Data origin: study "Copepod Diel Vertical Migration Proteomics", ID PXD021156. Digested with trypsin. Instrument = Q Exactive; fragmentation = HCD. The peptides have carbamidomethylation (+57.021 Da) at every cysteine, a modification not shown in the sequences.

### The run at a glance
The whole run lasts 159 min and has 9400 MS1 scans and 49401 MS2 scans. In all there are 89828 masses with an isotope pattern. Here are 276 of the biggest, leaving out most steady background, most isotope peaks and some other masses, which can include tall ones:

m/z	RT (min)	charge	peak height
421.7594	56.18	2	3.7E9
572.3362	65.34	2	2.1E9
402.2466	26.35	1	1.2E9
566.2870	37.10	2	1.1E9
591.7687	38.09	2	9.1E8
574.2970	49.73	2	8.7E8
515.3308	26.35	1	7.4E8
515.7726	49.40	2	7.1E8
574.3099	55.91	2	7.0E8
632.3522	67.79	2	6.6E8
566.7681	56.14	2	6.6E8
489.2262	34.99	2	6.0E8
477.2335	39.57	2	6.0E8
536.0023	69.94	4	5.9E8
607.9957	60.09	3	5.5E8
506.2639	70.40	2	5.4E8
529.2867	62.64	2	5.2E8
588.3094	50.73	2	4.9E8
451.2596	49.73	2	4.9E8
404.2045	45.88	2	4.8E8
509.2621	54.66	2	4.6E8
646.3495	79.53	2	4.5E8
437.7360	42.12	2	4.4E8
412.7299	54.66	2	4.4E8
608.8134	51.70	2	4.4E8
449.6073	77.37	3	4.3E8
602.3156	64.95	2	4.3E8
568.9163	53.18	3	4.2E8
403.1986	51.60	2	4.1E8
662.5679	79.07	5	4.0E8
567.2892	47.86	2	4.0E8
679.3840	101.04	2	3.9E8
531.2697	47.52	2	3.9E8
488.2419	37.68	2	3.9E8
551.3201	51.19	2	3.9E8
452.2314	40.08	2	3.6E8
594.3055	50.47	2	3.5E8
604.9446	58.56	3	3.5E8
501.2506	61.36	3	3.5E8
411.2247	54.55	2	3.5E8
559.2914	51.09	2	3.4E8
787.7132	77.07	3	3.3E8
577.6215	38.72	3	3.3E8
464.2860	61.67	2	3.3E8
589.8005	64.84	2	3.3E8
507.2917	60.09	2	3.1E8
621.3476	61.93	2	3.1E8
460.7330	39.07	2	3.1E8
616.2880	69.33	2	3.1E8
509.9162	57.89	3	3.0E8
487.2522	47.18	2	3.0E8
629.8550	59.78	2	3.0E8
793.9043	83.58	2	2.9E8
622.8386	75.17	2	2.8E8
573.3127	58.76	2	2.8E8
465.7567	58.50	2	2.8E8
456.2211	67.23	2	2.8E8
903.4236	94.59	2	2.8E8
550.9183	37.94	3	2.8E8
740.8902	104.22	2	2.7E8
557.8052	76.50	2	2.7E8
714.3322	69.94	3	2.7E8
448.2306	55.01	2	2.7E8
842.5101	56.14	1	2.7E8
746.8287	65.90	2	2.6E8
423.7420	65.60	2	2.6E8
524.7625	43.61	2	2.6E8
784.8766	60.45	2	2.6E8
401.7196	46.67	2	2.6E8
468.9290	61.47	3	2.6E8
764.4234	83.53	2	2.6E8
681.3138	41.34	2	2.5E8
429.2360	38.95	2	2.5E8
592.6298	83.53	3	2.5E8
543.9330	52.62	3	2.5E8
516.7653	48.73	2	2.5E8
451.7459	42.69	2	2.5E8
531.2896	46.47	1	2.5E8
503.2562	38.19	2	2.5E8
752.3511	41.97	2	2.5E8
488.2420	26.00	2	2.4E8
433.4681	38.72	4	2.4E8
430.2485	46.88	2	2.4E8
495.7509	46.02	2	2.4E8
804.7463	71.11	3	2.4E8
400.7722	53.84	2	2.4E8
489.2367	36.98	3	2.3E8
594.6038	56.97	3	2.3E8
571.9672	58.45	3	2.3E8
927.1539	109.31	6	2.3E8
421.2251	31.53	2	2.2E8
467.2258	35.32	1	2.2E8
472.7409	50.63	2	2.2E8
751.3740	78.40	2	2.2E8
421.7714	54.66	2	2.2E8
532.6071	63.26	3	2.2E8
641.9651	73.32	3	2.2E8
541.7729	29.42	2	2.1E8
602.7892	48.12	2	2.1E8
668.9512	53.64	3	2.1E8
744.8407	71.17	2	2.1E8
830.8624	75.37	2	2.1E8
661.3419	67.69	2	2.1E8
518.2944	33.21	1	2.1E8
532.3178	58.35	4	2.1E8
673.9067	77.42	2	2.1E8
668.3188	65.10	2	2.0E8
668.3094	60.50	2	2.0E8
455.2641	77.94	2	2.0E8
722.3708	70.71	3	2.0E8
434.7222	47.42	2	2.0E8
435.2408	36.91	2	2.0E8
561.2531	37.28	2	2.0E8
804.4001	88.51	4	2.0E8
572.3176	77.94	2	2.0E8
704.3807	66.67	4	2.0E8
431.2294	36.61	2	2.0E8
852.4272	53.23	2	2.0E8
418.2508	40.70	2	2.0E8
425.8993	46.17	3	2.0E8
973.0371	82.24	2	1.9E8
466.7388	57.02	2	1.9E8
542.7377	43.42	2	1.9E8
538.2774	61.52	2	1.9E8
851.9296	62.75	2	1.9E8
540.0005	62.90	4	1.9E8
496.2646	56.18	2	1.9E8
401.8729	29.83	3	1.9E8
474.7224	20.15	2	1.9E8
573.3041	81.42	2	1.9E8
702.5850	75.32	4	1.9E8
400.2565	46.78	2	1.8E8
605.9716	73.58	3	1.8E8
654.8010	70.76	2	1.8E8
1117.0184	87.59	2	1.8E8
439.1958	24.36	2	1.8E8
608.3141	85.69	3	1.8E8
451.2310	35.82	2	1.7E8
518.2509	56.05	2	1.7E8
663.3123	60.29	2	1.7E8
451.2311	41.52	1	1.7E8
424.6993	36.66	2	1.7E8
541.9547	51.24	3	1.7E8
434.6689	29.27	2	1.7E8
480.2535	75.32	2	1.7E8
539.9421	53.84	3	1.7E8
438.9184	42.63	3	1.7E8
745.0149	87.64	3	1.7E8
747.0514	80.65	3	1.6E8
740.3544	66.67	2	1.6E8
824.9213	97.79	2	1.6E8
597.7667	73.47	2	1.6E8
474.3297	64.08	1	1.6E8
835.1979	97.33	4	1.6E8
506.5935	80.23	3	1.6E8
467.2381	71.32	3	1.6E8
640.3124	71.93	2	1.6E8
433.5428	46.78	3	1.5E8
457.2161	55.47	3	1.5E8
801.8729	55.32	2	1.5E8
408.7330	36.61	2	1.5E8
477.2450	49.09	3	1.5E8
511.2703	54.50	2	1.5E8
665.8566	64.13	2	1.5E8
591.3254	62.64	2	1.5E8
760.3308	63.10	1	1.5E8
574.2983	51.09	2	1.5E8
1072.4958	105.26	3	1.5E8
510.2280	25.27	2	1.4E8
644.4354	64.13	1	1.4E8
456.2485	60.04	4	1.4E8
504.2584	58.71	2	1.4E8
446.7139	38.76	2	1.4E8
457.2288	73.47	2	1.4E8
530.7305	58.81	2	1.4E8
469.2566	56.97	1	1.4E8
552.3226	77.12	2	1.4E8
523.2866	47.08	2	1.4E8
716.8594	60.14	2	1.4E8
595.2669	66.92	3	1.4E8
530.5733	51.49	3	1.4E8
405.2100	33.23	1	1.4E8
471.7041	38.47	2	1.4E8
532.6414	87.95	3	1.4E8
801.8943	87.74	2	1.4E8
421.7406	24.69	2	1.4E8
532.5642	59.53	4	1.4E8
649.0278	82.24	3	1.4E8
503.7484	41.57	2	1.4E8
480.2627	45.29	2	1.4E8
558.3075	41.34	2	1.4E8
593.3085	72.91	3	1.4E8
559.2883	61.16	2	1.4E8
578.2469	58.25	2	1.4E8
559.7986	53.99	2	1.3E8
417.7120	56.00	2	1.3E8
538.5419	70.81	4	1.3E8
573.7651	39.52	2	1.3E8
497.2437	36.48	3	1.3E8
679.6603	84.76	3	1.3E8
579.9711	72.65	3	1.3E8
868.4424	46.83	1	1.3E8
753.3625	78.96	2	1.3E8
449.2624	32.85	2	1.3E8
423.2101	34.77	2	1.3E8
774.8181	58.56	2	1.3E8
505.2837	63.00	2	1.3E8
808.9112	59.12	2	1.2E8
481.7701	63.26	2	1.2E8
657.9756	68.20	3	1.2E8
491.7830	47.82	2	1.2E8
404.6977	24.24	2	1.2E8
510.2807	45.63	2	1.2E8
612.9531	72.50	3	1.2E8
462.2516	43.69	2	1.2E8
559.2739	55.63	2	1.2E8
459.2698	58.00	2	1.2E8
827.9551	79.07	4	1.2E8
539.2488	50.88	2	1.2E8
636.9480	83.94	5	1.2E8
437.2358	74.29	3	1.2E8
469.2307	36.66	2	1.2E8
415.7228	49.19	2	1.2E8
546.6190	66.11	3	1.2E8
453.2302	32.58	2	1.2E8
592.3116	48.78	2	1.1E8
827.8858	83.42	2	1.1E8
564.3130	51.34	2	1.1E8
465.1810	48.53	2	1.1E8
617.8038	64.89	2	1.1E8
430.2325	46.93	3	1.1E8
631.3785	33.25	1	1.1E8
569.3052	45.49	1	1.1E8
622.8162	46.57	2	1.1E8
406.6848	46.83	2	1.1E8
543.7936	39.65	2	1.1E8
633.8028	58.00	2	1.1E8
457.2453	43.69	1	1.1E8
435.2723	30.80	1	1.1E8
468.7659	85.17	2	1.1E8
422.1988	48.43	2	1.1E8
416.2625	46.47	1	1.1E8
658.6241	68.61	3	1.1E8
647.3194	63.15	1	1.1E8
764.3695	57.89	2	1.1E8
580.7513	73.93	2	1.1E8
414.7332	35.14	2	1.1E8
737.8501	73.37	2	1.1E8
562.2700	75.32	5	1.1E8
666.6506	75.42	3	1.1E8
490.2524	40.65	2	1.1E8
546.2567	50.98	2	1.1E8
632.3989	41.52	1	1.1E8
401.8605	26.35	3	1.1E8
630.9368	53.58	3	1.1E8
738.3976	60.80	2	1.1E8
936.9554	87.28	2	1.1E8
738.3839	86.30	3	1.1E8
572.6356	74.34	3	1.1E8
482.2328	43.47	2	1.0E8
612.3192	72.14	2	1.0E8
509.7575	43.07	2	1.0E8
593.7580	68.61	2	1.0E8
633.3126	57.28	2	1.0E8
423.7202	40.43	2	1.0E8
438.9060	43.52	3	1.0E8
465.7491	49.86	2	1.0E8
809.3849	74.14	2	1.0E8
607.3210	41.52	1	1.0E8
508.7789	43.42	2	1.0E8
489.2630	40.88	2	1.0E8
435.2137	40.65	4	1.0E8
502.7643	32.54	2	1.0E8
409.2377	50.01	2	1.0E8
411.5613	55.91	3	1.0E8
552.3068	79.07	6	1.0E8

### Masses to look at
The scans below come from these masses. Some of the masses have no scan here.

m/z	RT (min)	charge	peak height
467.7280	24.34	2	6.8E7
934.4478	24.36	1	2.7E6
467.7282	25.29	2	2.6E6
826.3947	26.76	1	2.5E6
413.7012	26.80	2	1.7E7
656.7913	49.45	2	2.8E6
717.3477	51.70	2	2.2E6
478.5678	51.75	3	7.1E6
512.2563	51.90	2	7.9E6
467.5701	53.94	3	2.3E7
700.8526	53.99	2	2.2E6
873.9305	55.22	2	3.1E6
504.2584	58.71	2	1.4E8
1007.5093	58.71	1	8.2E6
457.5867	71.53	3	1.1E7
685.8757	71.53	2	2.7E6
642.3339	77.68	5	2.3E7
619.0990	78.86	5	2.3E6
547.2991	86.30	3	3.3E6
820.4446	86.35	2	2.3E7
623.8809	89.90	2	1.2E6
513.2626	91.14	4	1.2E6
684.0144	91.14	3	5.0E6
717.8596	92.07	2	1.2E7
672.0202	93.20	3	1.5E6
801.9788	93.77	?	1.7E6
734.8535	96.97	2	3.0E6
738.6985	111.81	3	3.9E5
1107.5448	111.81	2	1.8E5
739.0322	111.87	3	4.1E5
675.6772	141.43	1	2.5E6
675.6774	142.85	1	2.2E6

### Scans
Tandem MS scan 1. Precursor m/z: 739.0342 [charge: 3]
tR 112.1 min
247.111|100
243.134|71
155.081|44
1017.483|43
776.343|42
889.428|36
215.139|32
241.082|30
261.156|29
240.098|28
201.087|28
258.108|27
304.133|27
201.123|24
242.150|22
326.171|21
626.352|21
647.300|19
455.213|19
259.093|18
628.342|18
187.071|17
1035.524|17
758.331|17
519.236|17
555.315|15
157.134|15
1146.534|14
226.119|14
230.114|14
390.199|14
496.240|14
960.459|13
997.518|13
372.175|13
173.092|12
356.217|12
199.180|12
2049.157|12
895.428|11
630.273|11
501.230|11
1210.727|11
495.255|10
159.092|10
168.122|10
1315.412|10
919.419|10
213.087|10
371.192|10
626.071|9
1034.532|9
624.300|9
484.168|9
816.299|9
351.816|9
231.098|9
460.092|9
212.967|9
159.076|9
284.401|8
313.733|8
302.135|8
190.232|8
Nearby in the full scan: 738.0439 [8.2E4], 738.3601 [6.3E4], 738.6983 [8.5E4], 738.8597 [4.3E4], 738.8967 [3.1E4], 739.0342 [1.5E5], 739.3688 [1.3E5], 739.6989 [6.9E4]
Matches:
1) IELQAALEEAEGALEQEENK isolated at M+1 | probable
2) LELQAALEEAEGALEQEENK isolated at M+1 | outside chance
Peak identities (best match): 215.139 a2, 240.098 AEG-H2O internal, 242.150 GAL internal, 243.134 b2, 258.108 AEG internal, 261.156 y2, 356.217 b3, 371.192 ELQ internal, 372.175 LEE internal, 390.199 y3, 501.230 y4-H2O, 519.236 y4, 555.315 b5, 626.352 b6, 630.273 y5-NH3, 647.300 y5, 758.331 y6-H2O, 776.343 y6, 889.428 y7, 960.459 y8, 997.518 b9, 1017.483 y9, 1146.534 y10

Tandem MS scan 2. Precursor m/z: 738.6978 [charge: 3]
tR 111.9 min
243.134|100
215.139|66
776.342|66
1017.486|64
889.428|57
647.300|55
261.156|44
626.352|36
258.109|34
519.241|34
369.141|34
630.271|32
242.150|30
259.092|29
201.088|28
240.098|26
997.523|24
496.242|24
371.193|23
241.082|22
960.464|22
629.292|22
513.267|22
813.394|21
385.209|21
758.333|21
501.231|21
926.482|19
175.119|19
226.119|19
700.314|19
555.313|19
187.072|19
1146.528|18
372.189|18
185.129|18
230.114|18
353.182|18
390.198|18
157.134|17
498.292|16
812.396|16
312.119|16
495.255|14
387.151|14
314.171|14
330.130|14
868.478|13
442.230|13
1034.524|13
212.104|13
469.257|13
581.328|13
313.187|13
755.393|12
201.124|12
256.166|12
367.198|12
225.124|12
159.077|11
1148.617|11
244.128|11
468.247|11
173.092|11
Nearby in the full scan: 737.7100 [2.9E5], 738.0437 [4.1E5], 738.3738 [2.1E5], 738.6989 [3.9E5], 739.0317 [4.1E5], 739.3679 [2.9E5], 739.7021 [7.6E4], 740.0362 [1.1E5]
Matches:
1) IELQAALEEAEGALEQEENK | favoured
2) LELQAALEEAEGALEQEENK | outside chance
Peak identities (best match): 157.134 AL-CO internal, 159.077 EG-CO internal, 173.092 EA-CO internal, 185.129 AL internal, 187.072 EG internal, 201.088 EA internal, 215.139 a2, 225.124 b2-H2O, 230.114 EQ-CO internal, 240.098 EQ-H2O internal, 241.082 EE-H2O internal, 242.150 LQ internal, 243.134 b2, 244.128 y2-NH3, 256.166 AAL internal, 258.109 EQ internal, 259.092 EE internal, 261.156 y2, 312.119 EEA-H2O internal, 313.187 LQA internal, 314.171 ALE internal, 330.130 EEA internal, 353.182 ELQ-H2O internal, 369.141 EQE-H2O internal, 371.193 ELQ internal, 372.189 y3-H2O, 385.209 AALE internal, 387.151 EQE internal, 390.198 y3, 442.230 ELQA internal, 501.231 y4-H2O, 519.241 y4, 555.313 b5, 626.352 b6, 629.292 y5-H2O, 630.271 y5-NH3, 647.300 y5, 758.333 y6-H2O, 776.342 y6, 868.478 b8, 889.428 y7, 960.464 y8, 997.523 b9, 1017.486 y9, 1146.528 y10

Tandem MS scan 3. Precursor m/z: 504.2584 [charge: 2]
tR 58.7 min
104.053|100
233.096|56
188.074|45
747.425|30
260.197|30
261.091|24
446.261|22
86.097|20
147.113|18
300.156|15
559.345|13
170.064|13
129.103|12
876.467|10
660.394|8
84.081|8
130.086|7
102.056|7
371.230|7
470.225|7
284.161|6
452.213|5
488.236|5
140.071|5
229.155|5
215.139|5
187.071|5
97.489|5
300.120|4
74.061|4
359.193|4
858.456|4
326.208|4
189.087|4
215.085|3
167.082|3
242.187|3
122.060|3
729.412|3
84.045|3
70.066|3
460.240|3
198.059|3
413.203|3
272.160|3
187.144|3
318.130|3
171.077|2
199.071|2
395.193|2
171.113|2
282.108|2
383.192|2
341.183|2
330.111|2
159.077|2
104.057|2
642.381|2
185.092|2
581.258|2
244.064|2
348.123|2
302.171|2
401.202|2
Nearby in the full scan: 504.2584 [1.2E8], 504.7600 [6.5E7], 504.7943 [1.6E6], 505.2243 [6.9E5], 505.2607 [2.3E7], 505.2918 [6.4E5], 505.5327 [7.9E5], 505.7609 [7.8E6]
Matches:
1) MESTLGELK | secure
Peak identities: 74.061 imm T, 84.045 imm E-H2O, 84.081 imm K-NH3, 86.097 imm L/I, 102.056 imm E, 104.053 imm M, 129.103 y1-H2O, 130.086 y1-NH3, 147.113 y1, 159.077 GE-CO internal, 171.077 ST-H2O internal, 171.113 LG internal, 187.071 GE internal, 187.144 TL-CO internal, 189.087 ST internal, 215.139 TL internal, 233.096 a2, 242.187 y2-H2O, 260.197 y2, 261.091 b2, 272.160 TLG internal, 284.161 STL-H2O internal, 300.120 EST-H2O internal, 300.156 LGE internal, 302.171 STL internal, 318.130 EST internal, 330.111 b3-H2O, 348.123 b3, 359.193 STLG internal, 371.230 y3-H2O, 401.202 TLGE internal, 446.261 y4, 559.345 y5, 642.381 y6-H2O, 660.394 y6, 729.412 y7-H2O, 747.425 y7, 858.456 y8-H2O, 876.467 y8

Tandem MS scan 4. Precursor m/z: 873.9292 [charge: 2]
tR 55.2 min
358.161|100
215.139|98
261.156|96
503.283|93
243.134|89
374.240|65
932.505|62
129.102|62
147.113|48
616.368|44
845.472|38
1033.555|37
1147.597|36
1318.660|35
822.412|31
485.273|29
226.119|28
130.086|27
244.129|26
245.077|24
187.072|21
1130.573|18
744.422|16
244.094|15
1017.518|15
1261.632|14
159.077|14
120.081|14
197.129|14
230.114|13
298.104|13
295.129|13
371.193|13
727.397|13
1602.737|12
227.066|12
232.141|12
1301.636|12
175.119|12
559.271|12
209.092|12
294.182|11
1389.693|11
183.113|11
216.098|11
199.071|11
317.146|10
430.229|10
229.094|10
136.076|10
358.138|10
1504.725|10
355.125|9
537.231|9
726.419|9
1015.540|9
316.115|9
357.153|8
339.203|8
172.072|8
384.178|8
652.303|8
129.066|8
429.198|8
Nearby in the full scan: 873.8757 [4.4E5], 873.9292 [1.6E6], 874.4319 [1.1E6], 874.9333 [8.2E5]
Matches:
1) LEDAGNNTSTQIELNK | secure
Peak identities: 129.066 AG internal, 129.102 y1-H2O, 130.086 y1-NH3, 147.113 y1, 159.077 DA-CO internal, 172.072 GN internal, 187.072 DA internal, 215.139 a2, 216.098 NT internal, 227.066 ED-H2O internal, 229.094 NN internal, 230.114 TQ internal, 243.134 b2, 244.094 DAG internal, 244.129 y2-NH3, 245.077 ED internal, 261.156 y2, 298.104 EDA-H2O internal, 316.115 EDA internal, 317.146 STQ internal, 357.153 AGNN internal, 358.138 DAGN internal, 358.161 b3, 371.193 QIE internal, 374.240 y3, 429.198 b4, 430.229 STQI internal, 485.273 y4-H2O, 503.283 y4, 616.368 y5, 726.419 y6-H2O, 727.397 y6-NH3, 744.422 y6, 845.472 y7, 932.505 y8, 1015.540 y9-H2O, 1033.555 y9, 1130.573 y10-NH3, 1147.597 y10, 1261.632 y11, 1301.636 y12-NH3, 1318.660 y12, 1389.693 y13, 1504.725 y14

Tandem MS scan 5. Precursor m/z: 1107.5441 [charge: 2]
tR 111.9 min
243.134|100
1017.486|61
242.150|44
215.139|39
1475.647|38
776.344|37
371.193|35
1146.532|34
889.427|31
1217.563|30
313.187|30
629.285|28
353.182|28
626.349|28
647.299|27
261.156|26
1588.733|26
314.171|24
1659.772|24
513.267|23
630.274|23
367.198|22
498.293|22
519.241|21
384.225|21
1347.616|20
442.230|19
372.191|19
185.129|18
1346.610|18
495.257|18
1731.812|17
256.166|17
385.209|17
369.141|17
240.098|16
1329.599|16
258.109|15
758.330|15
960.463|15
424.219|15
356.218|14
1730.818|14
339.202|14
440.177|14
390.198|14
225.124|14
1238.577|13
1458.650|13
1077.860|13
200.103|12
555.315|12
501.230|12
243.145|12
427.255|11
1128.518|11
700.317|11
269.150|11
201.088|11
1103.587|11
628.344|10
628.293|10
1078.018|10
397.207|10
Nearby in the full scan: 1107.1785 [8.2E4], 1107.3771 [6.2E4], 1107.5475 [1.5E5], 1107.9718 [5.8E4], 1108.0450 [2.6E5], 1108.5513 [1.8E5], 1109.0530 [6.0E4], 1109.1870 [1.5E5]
Matches:
1) IELQAALEEAEGALEQEENK | favoured
2) LELQAALEEAEGALEQEENK | outside chance
Peak identities (best match): 185.129 AL internal, 200.103 QA internal, 201.088 EA internal, 215.139 a2, 225.124 b2-H2O, 240.098 EQ-H2O internal, 242.150 LQ internal, 243.134 b2, 243.145 y2-H2O, 256.166 AAL internal, 258.109 EQ internal, 261.156 y2, 313.187 LQA internal, 314.171 ALE internal, 353.182 ELQ-H2O internal, 356.218 b3, 371.193 ELQ internal, 372.191 y3-H2O, 384.225 LQAA internal, 385.209 AALE internal, 390.198 y3, 442.230 ELQA internal, 501.230 y4-H2O, 519.241 y4, 555.315 b5, 626.349 b6, 629.285 y5-H2O, 630.274 y5-NH3, 647.299 y5, 758.330 y6-H2O, 776.344 y6, 889.427 y7, 960.463 y8, 1017.486 y9, 1128.518 y10-H2O, 1146.532 y10, 1217.563 y11, 1346.610 y12, 1347.616 y12 13C, 1475.647 y13, 1588.733 y14, 1659.772 y15, 1730.818 y16, 1731.812 y16 13C

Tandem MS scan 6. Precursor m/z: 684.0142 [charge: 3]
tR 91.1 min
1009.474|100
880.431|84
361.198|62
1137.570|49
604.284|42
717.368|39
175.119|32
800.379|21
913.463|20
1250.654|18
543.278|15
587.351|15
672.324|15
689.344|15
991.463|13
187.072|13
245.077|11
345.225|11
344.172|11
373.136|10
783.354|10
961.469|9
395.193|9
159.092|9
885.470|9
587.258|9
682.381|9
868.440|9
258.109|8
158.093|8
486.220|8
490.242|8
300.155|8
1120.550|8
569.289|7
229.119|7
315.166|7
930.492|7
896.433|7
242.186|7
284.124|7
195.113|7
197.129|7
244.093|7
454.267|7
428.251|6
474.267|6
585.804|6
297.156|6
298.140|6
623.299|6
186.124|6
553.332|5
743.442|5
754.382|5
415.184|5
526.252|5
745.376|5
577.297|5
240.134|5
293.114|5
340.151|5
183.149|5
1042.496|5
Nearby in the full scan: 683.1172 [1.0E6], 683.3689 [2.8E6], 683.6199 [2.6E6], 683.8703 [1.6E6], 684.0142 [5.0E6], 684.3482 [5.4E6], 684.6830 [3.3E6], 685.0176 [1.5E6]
Matches:
1) KGELDEQLKEYINEWR | secure
Peak identities: 158.093 y1-NH3, 159.092 imm W, 175.119 y1, 186.124 b2, 187.072 GE internal, 229.119 LD internal, 242.186 LK internal, 244.093 NE internal, 245.077 DE internal, 258.109 EQ internal, 293.114 EY internal, 297.156 b3-H2O, 298.140 b3-NH3, 300.155 GEL internal, 315.166 b3, 344.172 y2-NH3, 361.198 y2, 373.136 DEQ internal, 415.184 GELD internal, 428.251 b4, 486.220 LDEQ internal, 490.242 y3, 526.252 b5-NH3, 543.278 b5, 569.289 y8²⁺, 585.804 b10²⁺, 587.258 y4-NH3, 604.284 y4, 672.324 b6, 717.368 y5, 745.376 y11-H2O²⁺, 754.382 y11²⁺, 783.354 b7-NH3, 800.379 b7, 868.440 y13²⁺, 880.431 y6, 885.470 a8, 896.433 b8-NH3, 913.463 b8, 961.469 y15²⁺, 991.463 y7-H2O, 1009.474 y7, 1120.550 y8-NH3, 1137.570 y8, 1250.654 y9

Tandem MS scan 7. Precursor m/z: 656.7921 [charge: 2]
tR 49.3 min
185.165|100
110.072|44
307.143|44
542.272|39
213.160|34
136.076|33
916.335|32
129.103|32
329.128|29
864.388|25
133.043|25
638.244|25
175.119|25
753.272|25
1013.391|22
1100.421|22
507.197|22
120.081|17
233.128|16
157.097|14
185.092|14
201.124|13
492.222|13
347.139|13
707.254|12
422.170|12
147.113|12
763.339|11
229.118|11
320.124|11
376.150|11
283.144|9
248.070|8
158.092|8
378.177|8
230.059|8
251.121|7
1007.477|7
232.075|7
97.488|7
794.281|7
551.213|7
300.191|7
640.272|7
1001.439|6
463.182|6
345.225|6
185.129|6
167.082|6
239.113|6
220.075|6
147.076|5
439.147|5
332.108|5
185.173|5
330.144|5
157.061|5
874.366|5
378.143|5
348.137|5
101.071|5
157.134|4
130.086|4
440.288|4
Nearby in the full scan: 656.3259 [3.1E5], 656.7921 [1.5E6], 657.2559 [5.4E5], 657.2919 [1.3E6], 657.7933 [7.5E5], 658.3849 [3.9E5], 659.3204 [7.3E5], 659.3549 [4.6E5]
Matches:
1) VISPYDSEDCK | secure
Peak identities: 129.103 y1-H2O, 130.086 y1-NH3, 133.043 imm C(cam), 136.076 imm Y, 147.113 y1, 157.097 SP-CO internal, 167.082 SP-H2O internal, 185.092 SP internal, 185.165 a2, 201.124 IS internal, 213.160 b2, 300.191 b3, 307.143 y2, 332.108 DSE internal, 376.150 PYD internal, 422.170 y3, 463.182 SPYD internal, 507.197 y8²⁺, 551.213 y4, 638.244 y5, 707.254 PYDSED internal, 753.272 y6, 916.335 y7, 1013.391 y8, 1100.421 y9

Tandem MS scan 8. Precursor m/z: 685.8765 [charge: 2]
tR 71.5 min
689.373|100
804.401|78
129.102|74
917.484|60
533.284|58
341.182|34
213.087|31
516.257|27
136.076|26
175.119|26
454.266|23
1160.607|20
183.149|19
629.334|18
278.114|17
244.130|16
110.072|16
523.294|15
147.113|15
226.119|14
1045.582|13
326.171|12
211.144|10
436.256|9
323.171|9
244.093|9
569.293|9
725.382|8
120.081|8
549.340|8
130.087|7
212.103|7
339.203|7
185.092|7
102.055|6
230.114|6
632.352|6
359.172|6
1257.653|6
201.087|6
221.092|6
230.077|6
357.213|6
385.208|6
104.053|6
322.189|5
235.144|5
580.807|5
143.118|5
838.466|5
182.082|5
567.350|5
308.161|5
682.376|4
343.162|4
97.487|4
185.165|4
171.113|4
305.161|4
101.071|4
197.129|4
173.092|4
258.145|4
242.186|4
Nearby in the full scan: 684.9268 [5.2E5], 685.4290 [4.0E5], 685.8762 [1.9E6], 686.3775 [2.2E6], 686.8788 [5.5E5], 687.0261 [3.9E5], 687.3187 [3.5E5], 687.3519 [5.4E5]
Matches:
1) LPDKIDGVPNFR | secure
Peak identities: 120.081 imm F, 175.119 y1, 183.149 a2, 185.092 PD-CO internal, 197.129 VP internal, 211.144 b2, 212.103 PN internal, 213.087 PD internal, 242.186 KI internal, 244.130 DK internal, 305.161 y2-NH3, 308.161 b3-H2O, 322.189 y2, 326.171 b3, 341.182 PDK internal, 357.213 DKI internal, 359.172 PNF internal, 385.208 IDGV internal, 436.256 b4-H2O, 454.266 b4, 516.257 y4-NH3, 523.294 y9²⁺, 533.284 y4, 549.340 b5-H2O, 567.350 b5, 569.293 PDKID internal, 580.807 y10²⁺, 629.334 y11²⁺, 632.352 y5, 682.376 b6, 689.373 y6, 804.401 y7, 838.466 b8, 917.484 y8, 1045.582 y9, 1160.607 y10, 1257.653 y11

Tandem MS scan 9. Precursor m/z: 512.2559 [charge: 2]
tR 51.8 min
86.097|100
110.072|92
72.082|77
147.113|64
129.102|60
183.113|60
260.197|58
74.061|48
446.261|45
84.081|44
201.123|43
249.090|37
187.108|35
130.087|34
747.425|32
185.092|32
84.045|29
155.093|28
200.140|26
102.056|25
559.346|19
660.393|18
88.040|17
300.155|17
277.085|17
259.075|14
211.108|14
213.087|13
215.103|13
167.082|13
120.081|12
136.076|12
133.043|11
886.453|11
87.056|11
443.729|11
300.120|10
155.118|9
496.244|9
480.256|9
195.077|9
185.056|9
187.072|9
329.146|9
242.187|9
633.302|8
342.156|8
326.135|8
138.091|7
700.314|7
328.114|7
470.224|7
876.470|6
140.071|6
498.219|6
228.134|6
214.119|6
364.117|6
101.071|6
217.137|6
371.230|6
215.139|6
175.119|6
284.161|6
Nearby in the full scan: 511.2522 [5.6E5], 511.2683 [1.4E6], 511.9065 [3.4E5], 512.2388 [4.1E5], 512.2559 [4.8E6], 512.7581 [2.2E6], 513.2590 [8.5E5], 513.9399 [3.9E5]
Relative to scan 3, the neutral mass is about 16.00 Da heavier. The peaks in common include that scan's y1, y2, y4, y5, y6, y7 and y8. Shifted by that mass: that scan's b2 to 277.085, b3 to 364.117.
Matches:
1) M(ox)ESTLGELK | secure
Peak identities: 74.061 imm T, 84.045 imm E-H2O, 84.081 imm K-NH3, 86.097 imm L/I, 102.056 imm E, 129.102 y1-H2O, 130.087 y1-NH3, 147.113 y1, 213.087 b2-CH4SO, 242.187 y2-H2O, 249.090 a2, 259.075 b2-H2O, 260.197 y2, 277.085 b2, 300.120 b3-CH4SO, 300.155 LGE internal, 364.117 b3, 371.230 y3-H2O, 446.261 y4, 480.256 p-CH4SO²⁺, 559.346 y5, 660.393 y6, 700.314 b7-CH4SO, 747.425 y7, 876.470 y8

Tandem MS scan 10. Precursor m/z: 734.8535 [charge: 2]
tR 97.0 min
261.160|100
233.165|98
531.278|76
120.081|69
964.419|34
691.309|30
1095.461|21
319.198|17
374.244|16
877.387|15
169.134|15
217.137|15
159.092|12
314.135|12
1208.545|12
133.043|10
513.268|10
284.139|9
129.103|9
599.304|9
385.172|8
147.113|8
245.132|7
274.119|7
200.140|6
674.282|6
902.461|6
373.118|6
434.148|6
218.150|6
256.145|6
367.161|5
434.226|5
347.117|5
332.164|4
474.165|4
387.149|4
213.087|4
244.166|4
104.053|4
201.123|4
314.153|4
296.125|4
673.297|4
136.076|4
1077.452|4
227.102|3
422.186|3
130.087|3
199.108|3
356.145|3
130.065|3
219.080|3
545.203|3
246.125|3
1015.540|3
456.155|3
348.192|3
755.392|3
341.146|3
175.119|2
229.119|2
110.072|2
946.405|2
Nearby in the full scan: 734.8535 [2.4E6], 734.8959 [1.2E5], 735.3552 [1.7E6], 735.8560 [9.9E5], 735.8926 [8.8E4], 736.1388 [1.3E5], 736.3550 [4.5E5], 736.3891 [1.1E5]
Matches:
1) LFLMSWCPDTAK | secure
Peak identities: 104.053 imm M, 120.081 imm F, 129.103 y1-H2O, 130.087 y1-NH3, 133.043 imm C(cam), 147.113 y1, 159.092 imm W, 200.140 y2-H2O, 201.123 y2-NH3, 213.087 PD internal, 217.137 LM-CO internal, 218.150 y2, 219.080 MS internal, 233.165 a2, 245.132 LM internal, 246.125 SW-CO internal, 261.160 b2, 274.119 SW internal, 296.125 PDT-H2O internal, 314.135 PDT internal, 314.153 LMS-H2O internal, 319.198 y3, 332.164 LMS internal, 347.117 WC internal, 373.118 CPD internal, 374.244 b3, 385.172 PDTA internal, 434.148 SWC internal, 434.226 y4, 474.165 CPDT internal, 513.268 y5-H2O, 531.278 y5, 673.297 y6-H2O, 674.282 y6-NH3, 691.309 y6, 877.387 y7, 946.405 y8-H2O, 964.419 y8, 1077.452 y9-H2O, 1095.461 y9, 1208.545 y10

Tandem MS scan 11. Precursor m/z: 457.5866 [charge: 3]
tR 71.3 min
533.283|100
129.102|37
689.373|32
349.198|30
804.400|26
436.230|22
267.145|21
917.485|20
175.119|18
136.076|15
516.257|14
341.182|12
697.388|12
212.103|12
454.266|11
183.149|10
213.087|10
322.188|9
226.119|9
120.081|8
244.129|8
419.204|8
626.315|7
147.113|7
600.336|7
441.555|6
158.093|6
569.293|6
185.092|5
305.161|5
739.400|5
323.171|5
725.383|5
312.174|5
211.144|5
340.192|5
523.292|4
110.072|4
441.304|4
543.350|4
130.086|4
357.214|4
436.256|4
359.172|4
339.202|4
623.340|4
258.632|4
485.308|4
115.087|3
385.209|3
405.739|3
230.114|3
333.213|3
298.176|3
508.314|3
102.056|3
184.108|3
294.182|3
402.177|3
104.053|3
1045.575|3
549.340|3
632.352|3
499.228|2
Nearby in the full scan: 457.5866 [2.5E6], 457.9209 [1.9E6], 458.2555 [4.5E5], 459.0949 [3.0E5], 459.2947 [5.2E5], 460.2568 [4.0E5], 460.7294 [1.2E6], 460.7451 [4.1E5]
Same neutral mass as scan 8, at another charge and at about the same time. Recurring here: scan 8's y2, y4, y5, y6, y7, y8, y9 and y9²⁺.
Matches:
1) LPDKIDGVPNFR | secure
Peak identities: 120.081 imm F, 158.093 y1-NH3, 175.119 y1, 183.149 a2, 184.108 PN-CO internal, 185.092 PD-CO internal, 211.144 b2, 212.103 PN internal, 213.087 PD internal, 244.129 DK internal, 258.632 y4-NH3²⁺, 267.145 y4²⁺, 298.176 a3, 305.161 y2-NH3, 322.188 y2, 341.182 PDK internal, 349.198 y9³⁺, 357.214 DKI internal, 359.172 PNF internal, 385.209 IDGV internal, 419.204 y3-NH3, 436.230 y3, 436.256 b4-H2O, 454.266 b4, 516.257 y4-NH3, 523.292 y9²⁺, 533.283 y4, 549.340 b5-H2O, 569.293 PDKID internal, 626.315 PDKIDG internal, 632.352 y5, 689.373 y6, 739.400 b7, 804.400 y7, 917.485 y8, 1045.575 y9

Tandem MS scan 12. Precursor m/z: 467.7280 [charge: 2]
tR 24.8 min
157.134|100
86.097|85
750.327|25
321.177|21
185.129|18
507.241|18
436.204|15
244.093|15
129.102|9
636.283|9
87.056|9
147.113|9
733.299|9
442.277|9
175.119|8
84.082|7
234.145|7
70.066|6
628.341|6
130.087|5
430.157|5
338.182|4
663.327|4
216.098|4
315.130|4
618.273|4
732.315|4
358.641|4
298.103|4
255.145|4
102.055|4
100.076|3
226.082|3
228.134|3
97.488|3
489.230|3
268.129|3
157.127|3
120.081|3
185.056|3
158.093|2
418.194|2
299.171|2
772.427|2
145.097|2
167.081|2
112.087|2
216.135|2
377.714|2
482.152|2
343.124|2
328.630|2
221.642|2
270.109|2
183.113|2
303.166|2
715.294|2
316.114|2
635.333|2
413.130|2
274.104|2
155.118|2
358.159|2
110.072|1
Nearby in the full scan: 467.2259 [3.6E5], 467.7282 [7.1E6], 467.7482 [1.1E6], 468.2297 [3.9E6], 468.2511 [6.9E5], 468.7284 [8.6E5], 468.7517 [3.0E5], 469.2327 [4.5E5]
Matches:
1) ALNEADSSK | secure
Peak identities: 84.082 imm K-NH3, 86.097 imm L/I, 87.056 imm N, 102.055 imm E, 129.102 y1-H2O, 130.087 y1-NH3, 147.113 y1, 157.134 a2, 185.129 b2, 216.098 NE-CO internal, 216.135 y2-H2O, 226.082 NE-H2O internal, 228.134 LN internal, 234.145 y2, 244.093 NE internal, 274.104 ADS internal, 298.103 EAD-H2O internal, 299.171 b3, 303.166 y3-H2O, 315.130 NEA internal, 316.114 EAD internal, 321.177 y3, 418.194 y4-H2O, 430.157 NEAD internal, 436.204 y4, 489.230 y5-H2O, 507.241 y5, 618.273 y6-H2O, 636.283 y6, 732.315 y7-H2O, 733.299 y7-NH3, 750.327 y7

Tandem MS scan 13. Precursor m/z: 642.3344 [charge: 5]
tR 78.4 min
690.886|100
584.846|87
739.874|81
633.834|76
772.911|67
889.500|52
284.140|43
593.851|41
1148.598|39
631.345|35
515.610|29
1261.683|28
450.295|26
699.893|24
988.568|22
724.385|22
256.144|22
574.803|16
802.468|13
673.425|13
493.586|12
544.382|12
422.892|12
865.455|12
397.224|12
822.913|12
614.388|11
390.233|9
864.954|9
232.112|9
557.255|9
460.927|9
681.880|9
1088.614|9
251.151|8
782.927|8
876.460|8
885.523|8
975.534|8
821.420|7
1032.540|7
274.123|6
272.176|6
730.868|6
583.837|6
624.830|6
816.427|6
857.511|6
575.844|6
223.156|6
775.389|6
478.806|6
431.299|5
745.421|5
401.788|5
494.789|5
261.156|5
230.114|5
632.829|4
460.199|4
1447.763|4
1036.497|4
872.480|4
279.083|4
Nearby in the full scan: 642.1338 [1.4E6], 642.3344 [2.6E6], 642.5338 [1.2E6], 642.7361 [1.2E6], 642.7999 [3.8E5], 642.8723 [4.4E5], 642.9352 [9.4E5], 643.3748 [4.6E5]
Matches:
1) IDRMAMMDITILAGTPLTINVPVDGEPPPK isolated at M+2 | uncertain
Peak identities: 574.803 y11²⁺, 631.345 y12²⁺, 1148.598 y11, 1261.683 y12

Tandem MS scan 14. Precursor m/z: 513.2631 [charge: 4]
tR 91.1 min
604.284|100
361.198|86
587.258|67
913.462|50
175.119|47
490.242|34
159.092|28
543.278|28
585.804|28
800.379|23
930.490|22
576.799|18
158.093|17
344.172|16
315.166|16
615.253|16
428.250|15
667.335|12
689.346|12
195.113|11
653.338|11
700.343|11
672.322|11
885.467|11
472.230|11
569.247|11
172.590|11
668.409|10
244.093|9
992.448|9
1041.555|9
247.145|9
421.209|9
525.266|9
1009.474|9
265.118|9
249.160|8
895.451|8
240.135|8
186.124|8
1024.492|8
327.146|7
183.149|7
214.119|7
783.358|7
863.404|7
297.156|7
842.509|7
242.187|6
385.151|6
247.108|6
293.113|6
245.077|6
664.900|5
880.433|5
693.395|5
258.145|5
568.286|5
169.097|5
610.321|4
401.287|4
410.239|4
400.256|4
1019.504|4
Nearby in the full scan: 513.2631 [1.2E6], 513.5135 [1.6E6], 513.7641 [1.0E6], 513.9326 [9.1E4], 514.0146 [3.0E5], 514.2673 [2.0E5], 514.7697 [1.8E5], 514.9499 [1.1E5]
The same neutral mass as scan 6, in a different charge state and at about the same time. Recurring here: that scan's b8, b10²⁺, y1, y2, y3, y4, y6 and y7.
Matches:
1) KGELDEQLKEYINEWR | secure
Peak identities: 158.093 y1-NH3, 159.092 imm W, 169.097 b2-NH3, 172.590 y2-NH3²⁺, 175.119 y1, 186.124 b2, 240.135 KE-H2O internal, 242.187 LK internal, 244.093 NE internal, 245.077 DE internal, 258.145 KE internal, 265.118 EY-CO internal, 293.113 EY internal, 297.156 b3-H2O, 315.166 b3, 344.172 y2-NH3, 361.198 y2, 400.256 a4, 410.239 b4-H2O, 421.209 KEY internal, 428.250 b4, 472.230 y3-H2O, 490.242 y3, 525.266 b5-H2O, 543.278 b5, 576.799 b10-H2O²⁺, 585.804 b10²⁺, 587.258 y4-NH3, 604.284 y4, 667.335 b11²⁺, 672.322 b6, 700.343 y5-NH3, 783.358 b7-NH3, 800.379 b7, 863.404 y6-NH3, 880.433 y6, 885.467 a8, 895.451 b8-H2O, 913.462 b8, 992.448 y7-NH3, 1009.474 y7, 1041.555 b9

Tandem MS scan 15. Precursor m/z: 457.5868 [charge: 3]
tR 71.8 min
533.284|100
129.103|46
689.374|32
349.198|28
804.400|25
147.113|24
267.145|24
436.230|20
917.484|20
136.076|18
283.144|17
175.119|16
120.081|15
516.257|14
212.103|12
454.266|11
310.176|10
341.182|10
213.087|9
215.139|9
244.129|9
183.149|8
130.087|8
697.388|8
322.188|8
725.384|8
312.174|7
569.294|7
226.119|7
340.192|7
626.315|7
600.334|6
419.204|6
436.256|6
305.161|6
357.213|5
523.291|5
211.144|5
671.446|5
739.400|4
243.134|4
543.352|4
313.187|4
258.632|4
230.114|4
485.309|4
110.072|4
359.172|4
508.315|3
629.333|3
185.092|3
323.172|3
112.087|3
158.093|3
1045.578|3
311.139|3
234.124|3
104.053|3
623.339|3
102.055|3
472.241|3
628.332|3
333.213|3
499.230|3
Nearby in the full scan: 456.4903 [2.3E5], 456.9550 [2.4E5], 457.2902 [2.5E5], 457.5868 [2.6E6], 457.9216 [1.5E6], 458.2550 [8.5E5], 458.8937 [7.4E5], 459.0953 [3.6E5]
Same neutral mass as scan 8, at another charge and at about the same time. Shared peaks include that scan's y2, y4, y6, y7, y8, y9, y9²⁺ and y11²⁺.
Matches:
1) LPDKIDGVPNFR | secure
Peak identities: 112.087 imm R-NH3, 120.081 imm F, 158.093 y1-NH3, 175.119 y1, 183.149 a2, 185.092 PD-CO internal, 211.144 b2, 212.103 PN internal, 213.087 PD internal, 244.129 DK internal, 258.632 y4-NH3²⁺, 267.145 y4²⁺, 305.161 y2-NH3, 322.188 y2, 341.182 PDK internal, 349.198 y9³⁺, 357.213 DKI internal, 359.172 PNF internal, 419.204 y3-NH3, 436.230 y3, 436.256 b4-H2O, 454.266 b4, 472.241 DKID internal, 516.257 y4-NH3, 523.291 y9²⁺, 533.284 y4, 569.294 PDKID internal, 626.315 PDKIDG internal, 629.333 y11²⁺, 689.374 y6, 739.400 b7, 804.400 y7, 917.484 y8, 1045.578 y9

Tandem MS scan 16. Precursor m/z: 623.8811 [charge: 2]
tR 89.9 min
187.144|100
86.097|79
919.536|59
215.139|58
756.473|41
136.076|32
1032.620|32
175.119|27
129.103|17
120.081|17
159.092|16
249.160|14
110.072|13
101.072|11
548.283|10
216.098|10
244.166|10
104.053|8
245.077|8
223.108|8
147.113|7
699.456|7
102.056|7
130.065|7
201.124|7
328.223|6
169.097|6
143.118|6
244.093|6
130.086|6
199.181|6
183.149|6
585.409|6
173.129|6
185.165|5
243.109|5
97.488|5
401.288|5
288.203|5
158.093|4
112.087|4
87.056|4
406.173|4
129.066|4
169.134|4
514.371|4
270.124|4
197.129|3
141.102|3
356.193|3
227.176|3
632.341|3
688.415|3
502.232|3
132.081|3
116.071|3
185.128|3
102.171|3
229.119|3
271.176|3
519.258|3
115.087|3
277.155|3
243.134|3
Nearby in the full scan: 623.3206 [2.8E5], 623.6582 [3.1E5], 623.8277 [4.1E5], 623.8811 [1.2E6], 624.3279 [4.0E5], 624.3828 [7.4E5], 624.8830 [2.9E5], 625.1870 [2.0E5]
Matches:
1) TLLYGNAILLR | secure
Peak identities: 86.097 imm L/I, 87.056 imm N, 112.087 imm R-NH3, 136.076 imm Y, 158.093 y1-NH3, 175.119 y1, 185.128 AI internal, 187.144 a2, 197.129 b2-H2O, 199.181 LL-CO internal, 215.139 b2, 227.176 LL internal, 243.109 GNA internal, 249.160 LY-CO internal, 271.176 y2-NH3, 277.155 LY internal, 288.203 y2, 328.223 b3, 356.193 GNAI internal, 401.288 y3, 406.173 YGNA internal, 514.371 y4, 585.409 y5, 699.456 y6, 756.473 y7, 919.536 y8, 1032.620 y9

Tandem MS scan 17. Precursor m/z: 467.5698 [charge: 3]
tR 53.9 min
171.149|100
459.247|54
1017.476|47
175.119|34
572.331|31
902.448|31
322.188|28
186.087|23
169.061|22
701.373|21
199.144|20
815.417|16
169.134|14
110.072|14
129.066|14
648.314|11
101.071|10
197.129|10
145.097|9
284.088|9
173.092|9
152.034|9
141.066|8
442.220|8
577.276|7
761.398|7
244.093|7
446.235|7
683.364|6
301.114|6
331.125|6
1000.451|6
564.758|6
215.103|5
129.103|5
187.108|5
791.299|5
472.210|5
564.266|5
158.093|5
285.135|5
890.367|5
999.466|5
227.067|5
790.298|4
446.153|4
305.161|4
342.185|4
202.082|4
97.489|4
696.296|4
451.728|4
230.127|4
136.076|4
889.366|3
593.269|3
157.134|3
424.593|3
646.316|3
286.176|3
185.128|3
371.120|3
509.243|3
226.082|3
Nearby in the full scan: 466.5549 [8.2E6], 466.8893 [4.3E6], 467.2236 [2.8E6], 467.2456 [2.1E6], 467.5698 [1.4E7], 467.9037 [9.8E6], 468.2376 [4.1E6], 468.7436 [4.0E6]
Matches:
1) VVGQDSNEIHFR | secure
Peak identities: 101.071 imm Q, 110.072 imm H, 158.093 y1-NH3, 171.149 a2, 175.119 y1, 186.087 GQ internal, 199.144 b2, 202.082 SN internal, 230.127 y3²⁺, 244.093 QD internal, 285.135 HF internal, 301.114 GQD internal, 305.161 y2-NH3, 322.188 y2, 331.125 QDS internal, 342.185 y5-H2O²⁺, 442.220 y3-NH3, 446.153 DSNE internal, 451.728 y7²⁺, 459.247 y3, 509.243 y8²⁺, 564.266 y9-H2O²⁺, 564.758 y9-NH3²⁺, 572.331 y4, 593.269 y10-NH3²⁺, 683.364 y5-H2O, 701.373 y5, 815.417 y6, 902.448 y7, 999.466 y8-H2O, 1000.451 y8-NH3, 1017.476 y8

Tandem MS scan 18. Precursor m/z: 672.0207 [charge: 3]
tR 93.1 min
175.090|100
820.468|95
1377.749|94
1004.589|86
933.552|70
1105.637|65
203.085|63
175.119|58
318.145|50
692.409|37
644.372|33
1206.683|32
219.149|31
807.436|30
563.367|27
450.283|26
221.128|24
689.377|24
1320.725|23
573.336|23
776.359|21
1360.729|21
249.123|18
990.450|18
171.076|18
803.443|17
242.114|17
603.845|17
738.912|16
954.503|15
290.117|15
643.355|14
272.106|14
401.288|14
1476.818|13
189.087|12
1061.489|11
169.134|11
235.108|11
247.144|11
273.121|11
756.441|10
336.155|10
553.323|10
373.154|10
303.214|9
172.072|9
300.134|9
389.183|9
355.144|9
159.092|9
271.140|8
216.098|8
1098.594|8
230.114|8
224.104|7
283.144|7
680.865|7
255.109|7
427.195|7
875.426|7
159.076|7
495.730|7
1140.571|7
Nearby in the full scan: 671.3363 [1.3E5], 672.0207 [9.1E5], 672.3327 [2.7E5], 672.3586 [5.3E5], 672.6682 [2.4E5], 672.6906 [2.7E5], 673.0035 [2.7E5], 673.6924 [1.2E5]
Matches: no reliable match

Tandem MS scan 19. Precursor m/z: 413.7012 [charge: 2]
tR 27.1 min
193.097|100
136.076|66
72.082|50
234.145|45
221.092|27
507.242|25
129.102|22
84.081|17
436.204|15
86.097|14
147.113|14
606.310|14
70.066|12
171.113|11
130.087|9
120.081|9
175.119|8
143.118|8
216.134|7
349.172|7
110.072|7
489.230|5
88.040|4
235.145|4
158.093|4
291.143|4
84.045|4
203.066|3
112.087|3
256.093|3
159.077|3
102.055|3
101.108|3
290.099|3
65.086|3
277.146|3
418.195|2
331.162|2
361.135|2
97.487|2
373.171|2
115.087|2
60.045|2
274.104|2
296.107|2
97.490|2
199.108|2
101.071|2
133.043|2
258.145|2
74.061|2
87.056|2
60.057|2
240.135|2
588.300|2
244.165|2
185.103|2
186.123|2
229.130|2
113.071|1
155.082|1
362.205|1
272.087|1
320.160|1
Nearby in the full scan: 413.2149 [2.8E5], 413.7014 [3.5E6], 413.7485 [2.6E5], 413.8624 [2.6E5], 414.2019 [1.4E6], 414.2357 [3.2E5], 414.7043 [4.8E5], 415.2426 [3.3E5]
Matches:
1) GYVASDSK | probable
Peak identities: 60.045 imm S, 72.082 imm V, 84.081 imm K-NH3, 88.040 imm D, 101.108 imm K, 129.102 y1-H2O, 130.087 y1-NH3, 136.076 imm Y, 143.118 VA-CO internal, 147.113 y1, 159.077 AS internal, 171.113 VA internal, 193.097 a2, 203.066 SD internal, 216.134 y2-H2O, 221.092 b2, 234.145 y2, 240.135 VAS-H2O internal, 256.093 ASD-H2O internal, 258.145 VAS internal, 272.087 SDS-H2O internal, 274.104 ASD internal, 290.099 SDS internal, 320.160 b3, 331.162 y3-H2O, 349.172 y3, 361.135 ASDS internal, 373.171 VASD internal, 418.195 y4-H2O, 436.204 y4, 489.230 y5-H2O, 507.242 y5, 588.300 y6-H2O, 606.310 y6

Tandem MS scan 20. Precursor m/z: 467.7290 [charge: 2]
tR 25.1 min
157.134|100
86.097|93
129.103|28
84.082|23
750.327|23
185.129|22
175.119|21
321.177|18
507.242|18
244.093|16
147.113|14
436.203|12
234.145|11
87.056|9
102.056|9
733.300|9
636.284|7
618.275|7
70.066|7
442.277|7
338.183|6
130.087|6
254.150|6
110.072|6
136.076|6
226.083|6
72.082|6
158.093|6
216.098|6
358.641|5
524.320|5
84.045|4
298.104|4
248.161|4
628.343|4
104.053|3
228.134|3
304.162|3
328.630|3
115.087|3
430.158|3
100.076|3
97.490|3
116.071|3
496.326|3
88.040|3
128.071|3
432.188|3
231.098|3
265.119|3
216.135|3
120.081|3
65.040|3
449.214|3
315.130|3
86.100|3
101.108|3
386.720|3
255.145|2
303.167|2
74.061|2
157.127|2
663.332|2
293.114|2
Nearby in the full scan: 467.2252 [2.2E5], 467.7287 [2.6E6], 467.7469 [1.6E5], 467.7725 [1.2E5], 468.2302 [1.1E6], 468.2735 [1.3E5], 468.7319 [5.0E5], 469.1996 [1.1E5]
Same precursor as scan 12 and at about the same time. Recurring here: scan 12's b2, y1, y2, y3, y4, y5, y6 and y7.
Matches:
1) ALNEADSSK | secure
Peak identities: 84.045 imm E-H2O, 84.082 imm K-NH3, 86.097 imm L/I, 87.056 imm N, 88.040 imm D, 101.108 imm K, 102.056 imm E, 129.103 y1-H2O, 130.087 y1-NH3, 147.113 y1, 157.134 a2, 185.129 b2, 216.098 NE-CO internal, 216.135 y2-H2O, 226.083 NE-H2O internal, 228.134 LN internal, 234.145 y2, 244.093 NE internal, 303.167 y3-H2O, 315.130 NEA internal, 321.177 y3, 430.158 NEAD internal, 436.203 y4, 507.242 y5, 618.275 y6-H2O, 636.284 y6, 733.300 y7-NH3, 750.327 y7

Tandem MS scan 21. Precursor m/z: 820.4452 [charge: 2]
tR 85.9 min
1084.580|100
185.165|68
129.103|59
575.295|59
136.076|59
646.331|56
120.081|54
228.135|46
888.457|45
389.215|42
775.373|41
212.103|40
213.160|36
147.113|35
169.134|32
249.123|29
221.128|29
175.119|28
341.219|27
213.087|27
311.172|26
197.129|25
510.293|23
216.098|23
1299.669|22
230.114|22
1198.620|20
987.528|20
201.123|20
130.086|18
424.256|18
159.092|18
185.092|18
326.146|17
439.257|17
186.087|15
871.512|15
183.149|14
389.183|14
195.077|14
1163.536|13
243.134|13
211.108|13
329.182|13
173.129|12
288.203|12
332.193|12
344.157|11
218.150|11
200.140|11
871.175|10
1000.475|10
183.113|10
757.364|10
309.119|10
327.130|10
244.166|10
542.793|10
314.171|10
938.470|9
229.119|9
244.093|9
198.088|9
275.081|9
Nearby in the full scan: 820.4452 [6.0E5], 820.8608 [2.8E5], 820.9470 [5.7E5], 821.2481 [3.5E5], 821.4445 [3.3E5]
Matches:
1) IVQTNPVLEAWGNAK | secure
Peak identities: 129.103 y1-H2O, 130.086 y1-NH3, 147.113 y1, 159.092 imm W, 169.134 PV-CO internal, 185.165 a2, 186.087 NA internal, 197.129 PV internal, 198.088 TN-H2O internal, 200.140 y2-H2O, 201.123 y2-NH3, 212.103 NP internal, 213.160 b2, 216.098 TN internal, 218.150 y2, 228.135 VQ internal, 230.114 QT internal, 243.134 LE internal, 311.172 NPV internal, 314.171 LEA internal, 326.146 QTN-H2O internal, 329.182 VQT internal, 332.193 y3, 341.219 b3, 344.157 QTN internal, 389.215 y4, 424.256 b4-H2O, 439.257 PVLE internal, 510.293 PVLEA internal, 542.793 y10²⁺, 575.295 y5, 646.331 y6, 757.364 y7-H2O, 775.373 y7, 888.457 y8, 987.528 y9, 1084.580 y10, 1198.620 y11, 1299.669 y12

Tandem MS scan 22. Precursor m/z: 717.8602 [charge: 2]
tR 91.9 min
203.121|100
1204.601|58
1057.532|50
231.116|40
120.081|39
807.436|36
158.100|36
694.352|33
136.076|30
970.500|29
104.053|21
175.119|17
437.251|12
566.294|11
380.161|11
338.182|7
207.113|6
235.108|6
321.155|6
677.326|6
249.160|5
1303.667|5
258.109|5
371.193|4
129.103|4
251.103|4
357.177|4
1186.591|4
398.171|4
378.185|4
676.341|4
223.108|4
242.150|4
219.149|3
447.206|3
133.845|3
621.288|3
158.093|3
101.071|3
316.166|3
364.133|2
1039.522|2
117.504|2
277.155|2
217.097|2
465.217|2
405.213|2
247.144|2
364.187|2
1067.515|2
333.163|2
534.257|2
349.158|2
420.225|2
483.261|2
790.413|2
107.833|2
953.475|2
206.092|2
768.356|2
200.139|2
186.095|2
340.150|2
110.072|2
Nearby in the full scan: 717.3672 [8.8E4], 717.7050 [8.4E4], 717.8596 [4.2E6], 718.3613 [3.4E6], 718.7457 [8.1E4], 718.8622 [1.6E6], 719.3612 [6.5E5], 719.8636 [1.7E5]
Matches: unknown

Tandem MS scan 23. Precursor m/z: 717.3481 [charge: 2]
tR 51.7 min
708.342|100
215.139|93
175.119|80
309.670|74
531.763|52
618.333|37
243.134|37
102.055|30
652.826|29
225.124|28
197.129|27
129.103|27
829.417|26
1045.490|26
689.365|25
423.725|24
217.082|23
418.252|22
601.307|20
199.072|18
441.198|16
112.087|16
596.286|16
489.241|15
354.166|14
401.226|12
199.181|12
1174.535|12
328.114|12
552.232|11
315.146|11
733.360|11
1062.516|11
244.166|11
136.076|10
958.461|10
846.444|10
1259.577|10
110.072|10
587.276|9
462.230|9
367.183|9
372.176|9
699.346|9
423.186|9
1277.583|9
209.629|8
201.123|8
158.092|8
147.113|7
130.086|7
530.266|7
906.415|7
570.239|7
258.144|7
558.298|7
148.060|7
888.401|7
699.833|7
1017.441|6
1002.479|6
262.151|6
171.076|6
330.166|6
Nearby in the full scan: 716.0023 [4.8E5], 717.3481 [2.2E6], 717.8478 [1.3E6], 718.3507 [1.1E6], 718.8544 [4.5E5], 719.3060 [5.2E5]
Matches:
1) ELESELDAESRR | secure
Peak identities: 102.055 a1, 112.087 imm R-NH3, 158.092 y1-NH3, 175.119 y1, 199.072 ES-H2O internal, 215.139 a2, 217.082 ES internal, 225.124 b2-H2O, 243.134 b2, 330.166 LES internal, 354.166 b3-H2O, 367.183 y6²⁺, 372.176 b3, 401.226 y3-NH3, 418.252 y3, 423.725 y7²⁺, 441.198 b4-H2O, 530.266 y4-NH3, 531.763 y9²⁺, 570.239 b5-H2O, 587.276 y10-H2O²⁺, 596.286 y10²⁺, 601.307 y5-NH3, 618.333 y5, 652.826 y11²⁺, 708.342 p-H2O²⁺, 733.360 y6, 829.417 y7-NH3, 846.444 y7, 958.461 y8-NH3, 1045.490 y9-NH3, 1062.516 y9, 1174.535 y10-NH3, 1259.577 b11

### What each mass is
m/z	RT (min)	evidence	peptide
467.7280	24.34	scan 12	ALNEADSSK
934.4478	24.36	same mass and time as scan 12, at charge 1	ALNEADSSK
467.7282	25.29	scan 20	ALNEADSSK
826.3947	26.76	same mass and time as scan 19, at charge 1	GYVASDSK
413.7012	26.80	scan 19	GYVASDSK
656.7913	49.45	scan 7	VISPYDSEDCK
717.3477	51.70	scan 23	ELESELDAESRR
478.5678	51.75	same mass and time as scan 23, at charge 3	ELESELDAESRR
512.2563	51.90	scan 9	M(ox)ESTLGELK
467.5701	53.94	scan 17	VVGQDSNEIHFR
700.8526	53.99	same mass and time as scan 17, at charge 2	VVGQDSNEIHFR
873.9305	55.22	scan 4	LEDAGNNTSTQIELNK
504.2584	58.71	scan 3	MESTLGELK
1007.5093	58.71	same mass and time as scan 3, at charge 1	MESTLGELK
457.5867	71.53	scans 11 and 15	LPDKIDGVPNFR
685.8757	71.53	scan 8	LPDKIDGVPNFR
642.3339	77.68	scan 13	IDRMAMMDITILAGTPLTINVPVDGEPPPK isolated at M+2 (only a guess)
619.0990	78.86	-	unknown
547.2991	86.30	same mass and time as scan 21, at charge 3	IVQTNPVLEAWGNAK
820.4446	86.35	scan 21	IVQTNPVLEAWGNAK
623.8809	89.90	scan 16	TLLYGNAILLR
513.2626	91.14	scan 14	KGELDEQLKEYINEWR
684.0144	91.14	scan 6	KGELDEQLKEYINEWR
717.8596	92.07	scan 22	unknown
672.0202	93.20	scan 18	unknown
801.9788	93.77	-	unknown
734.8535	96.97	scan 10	LFLMSWCPDTAK
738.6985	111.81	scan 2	IELQAALEEAEGALEQEENK (I or L uncertain)
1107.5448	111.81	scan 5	IELQAALEEAEGALEQEENK (I or L uncertain)
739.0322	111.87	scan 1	IELQAALEEAEGALEQEENK isolated at M+1
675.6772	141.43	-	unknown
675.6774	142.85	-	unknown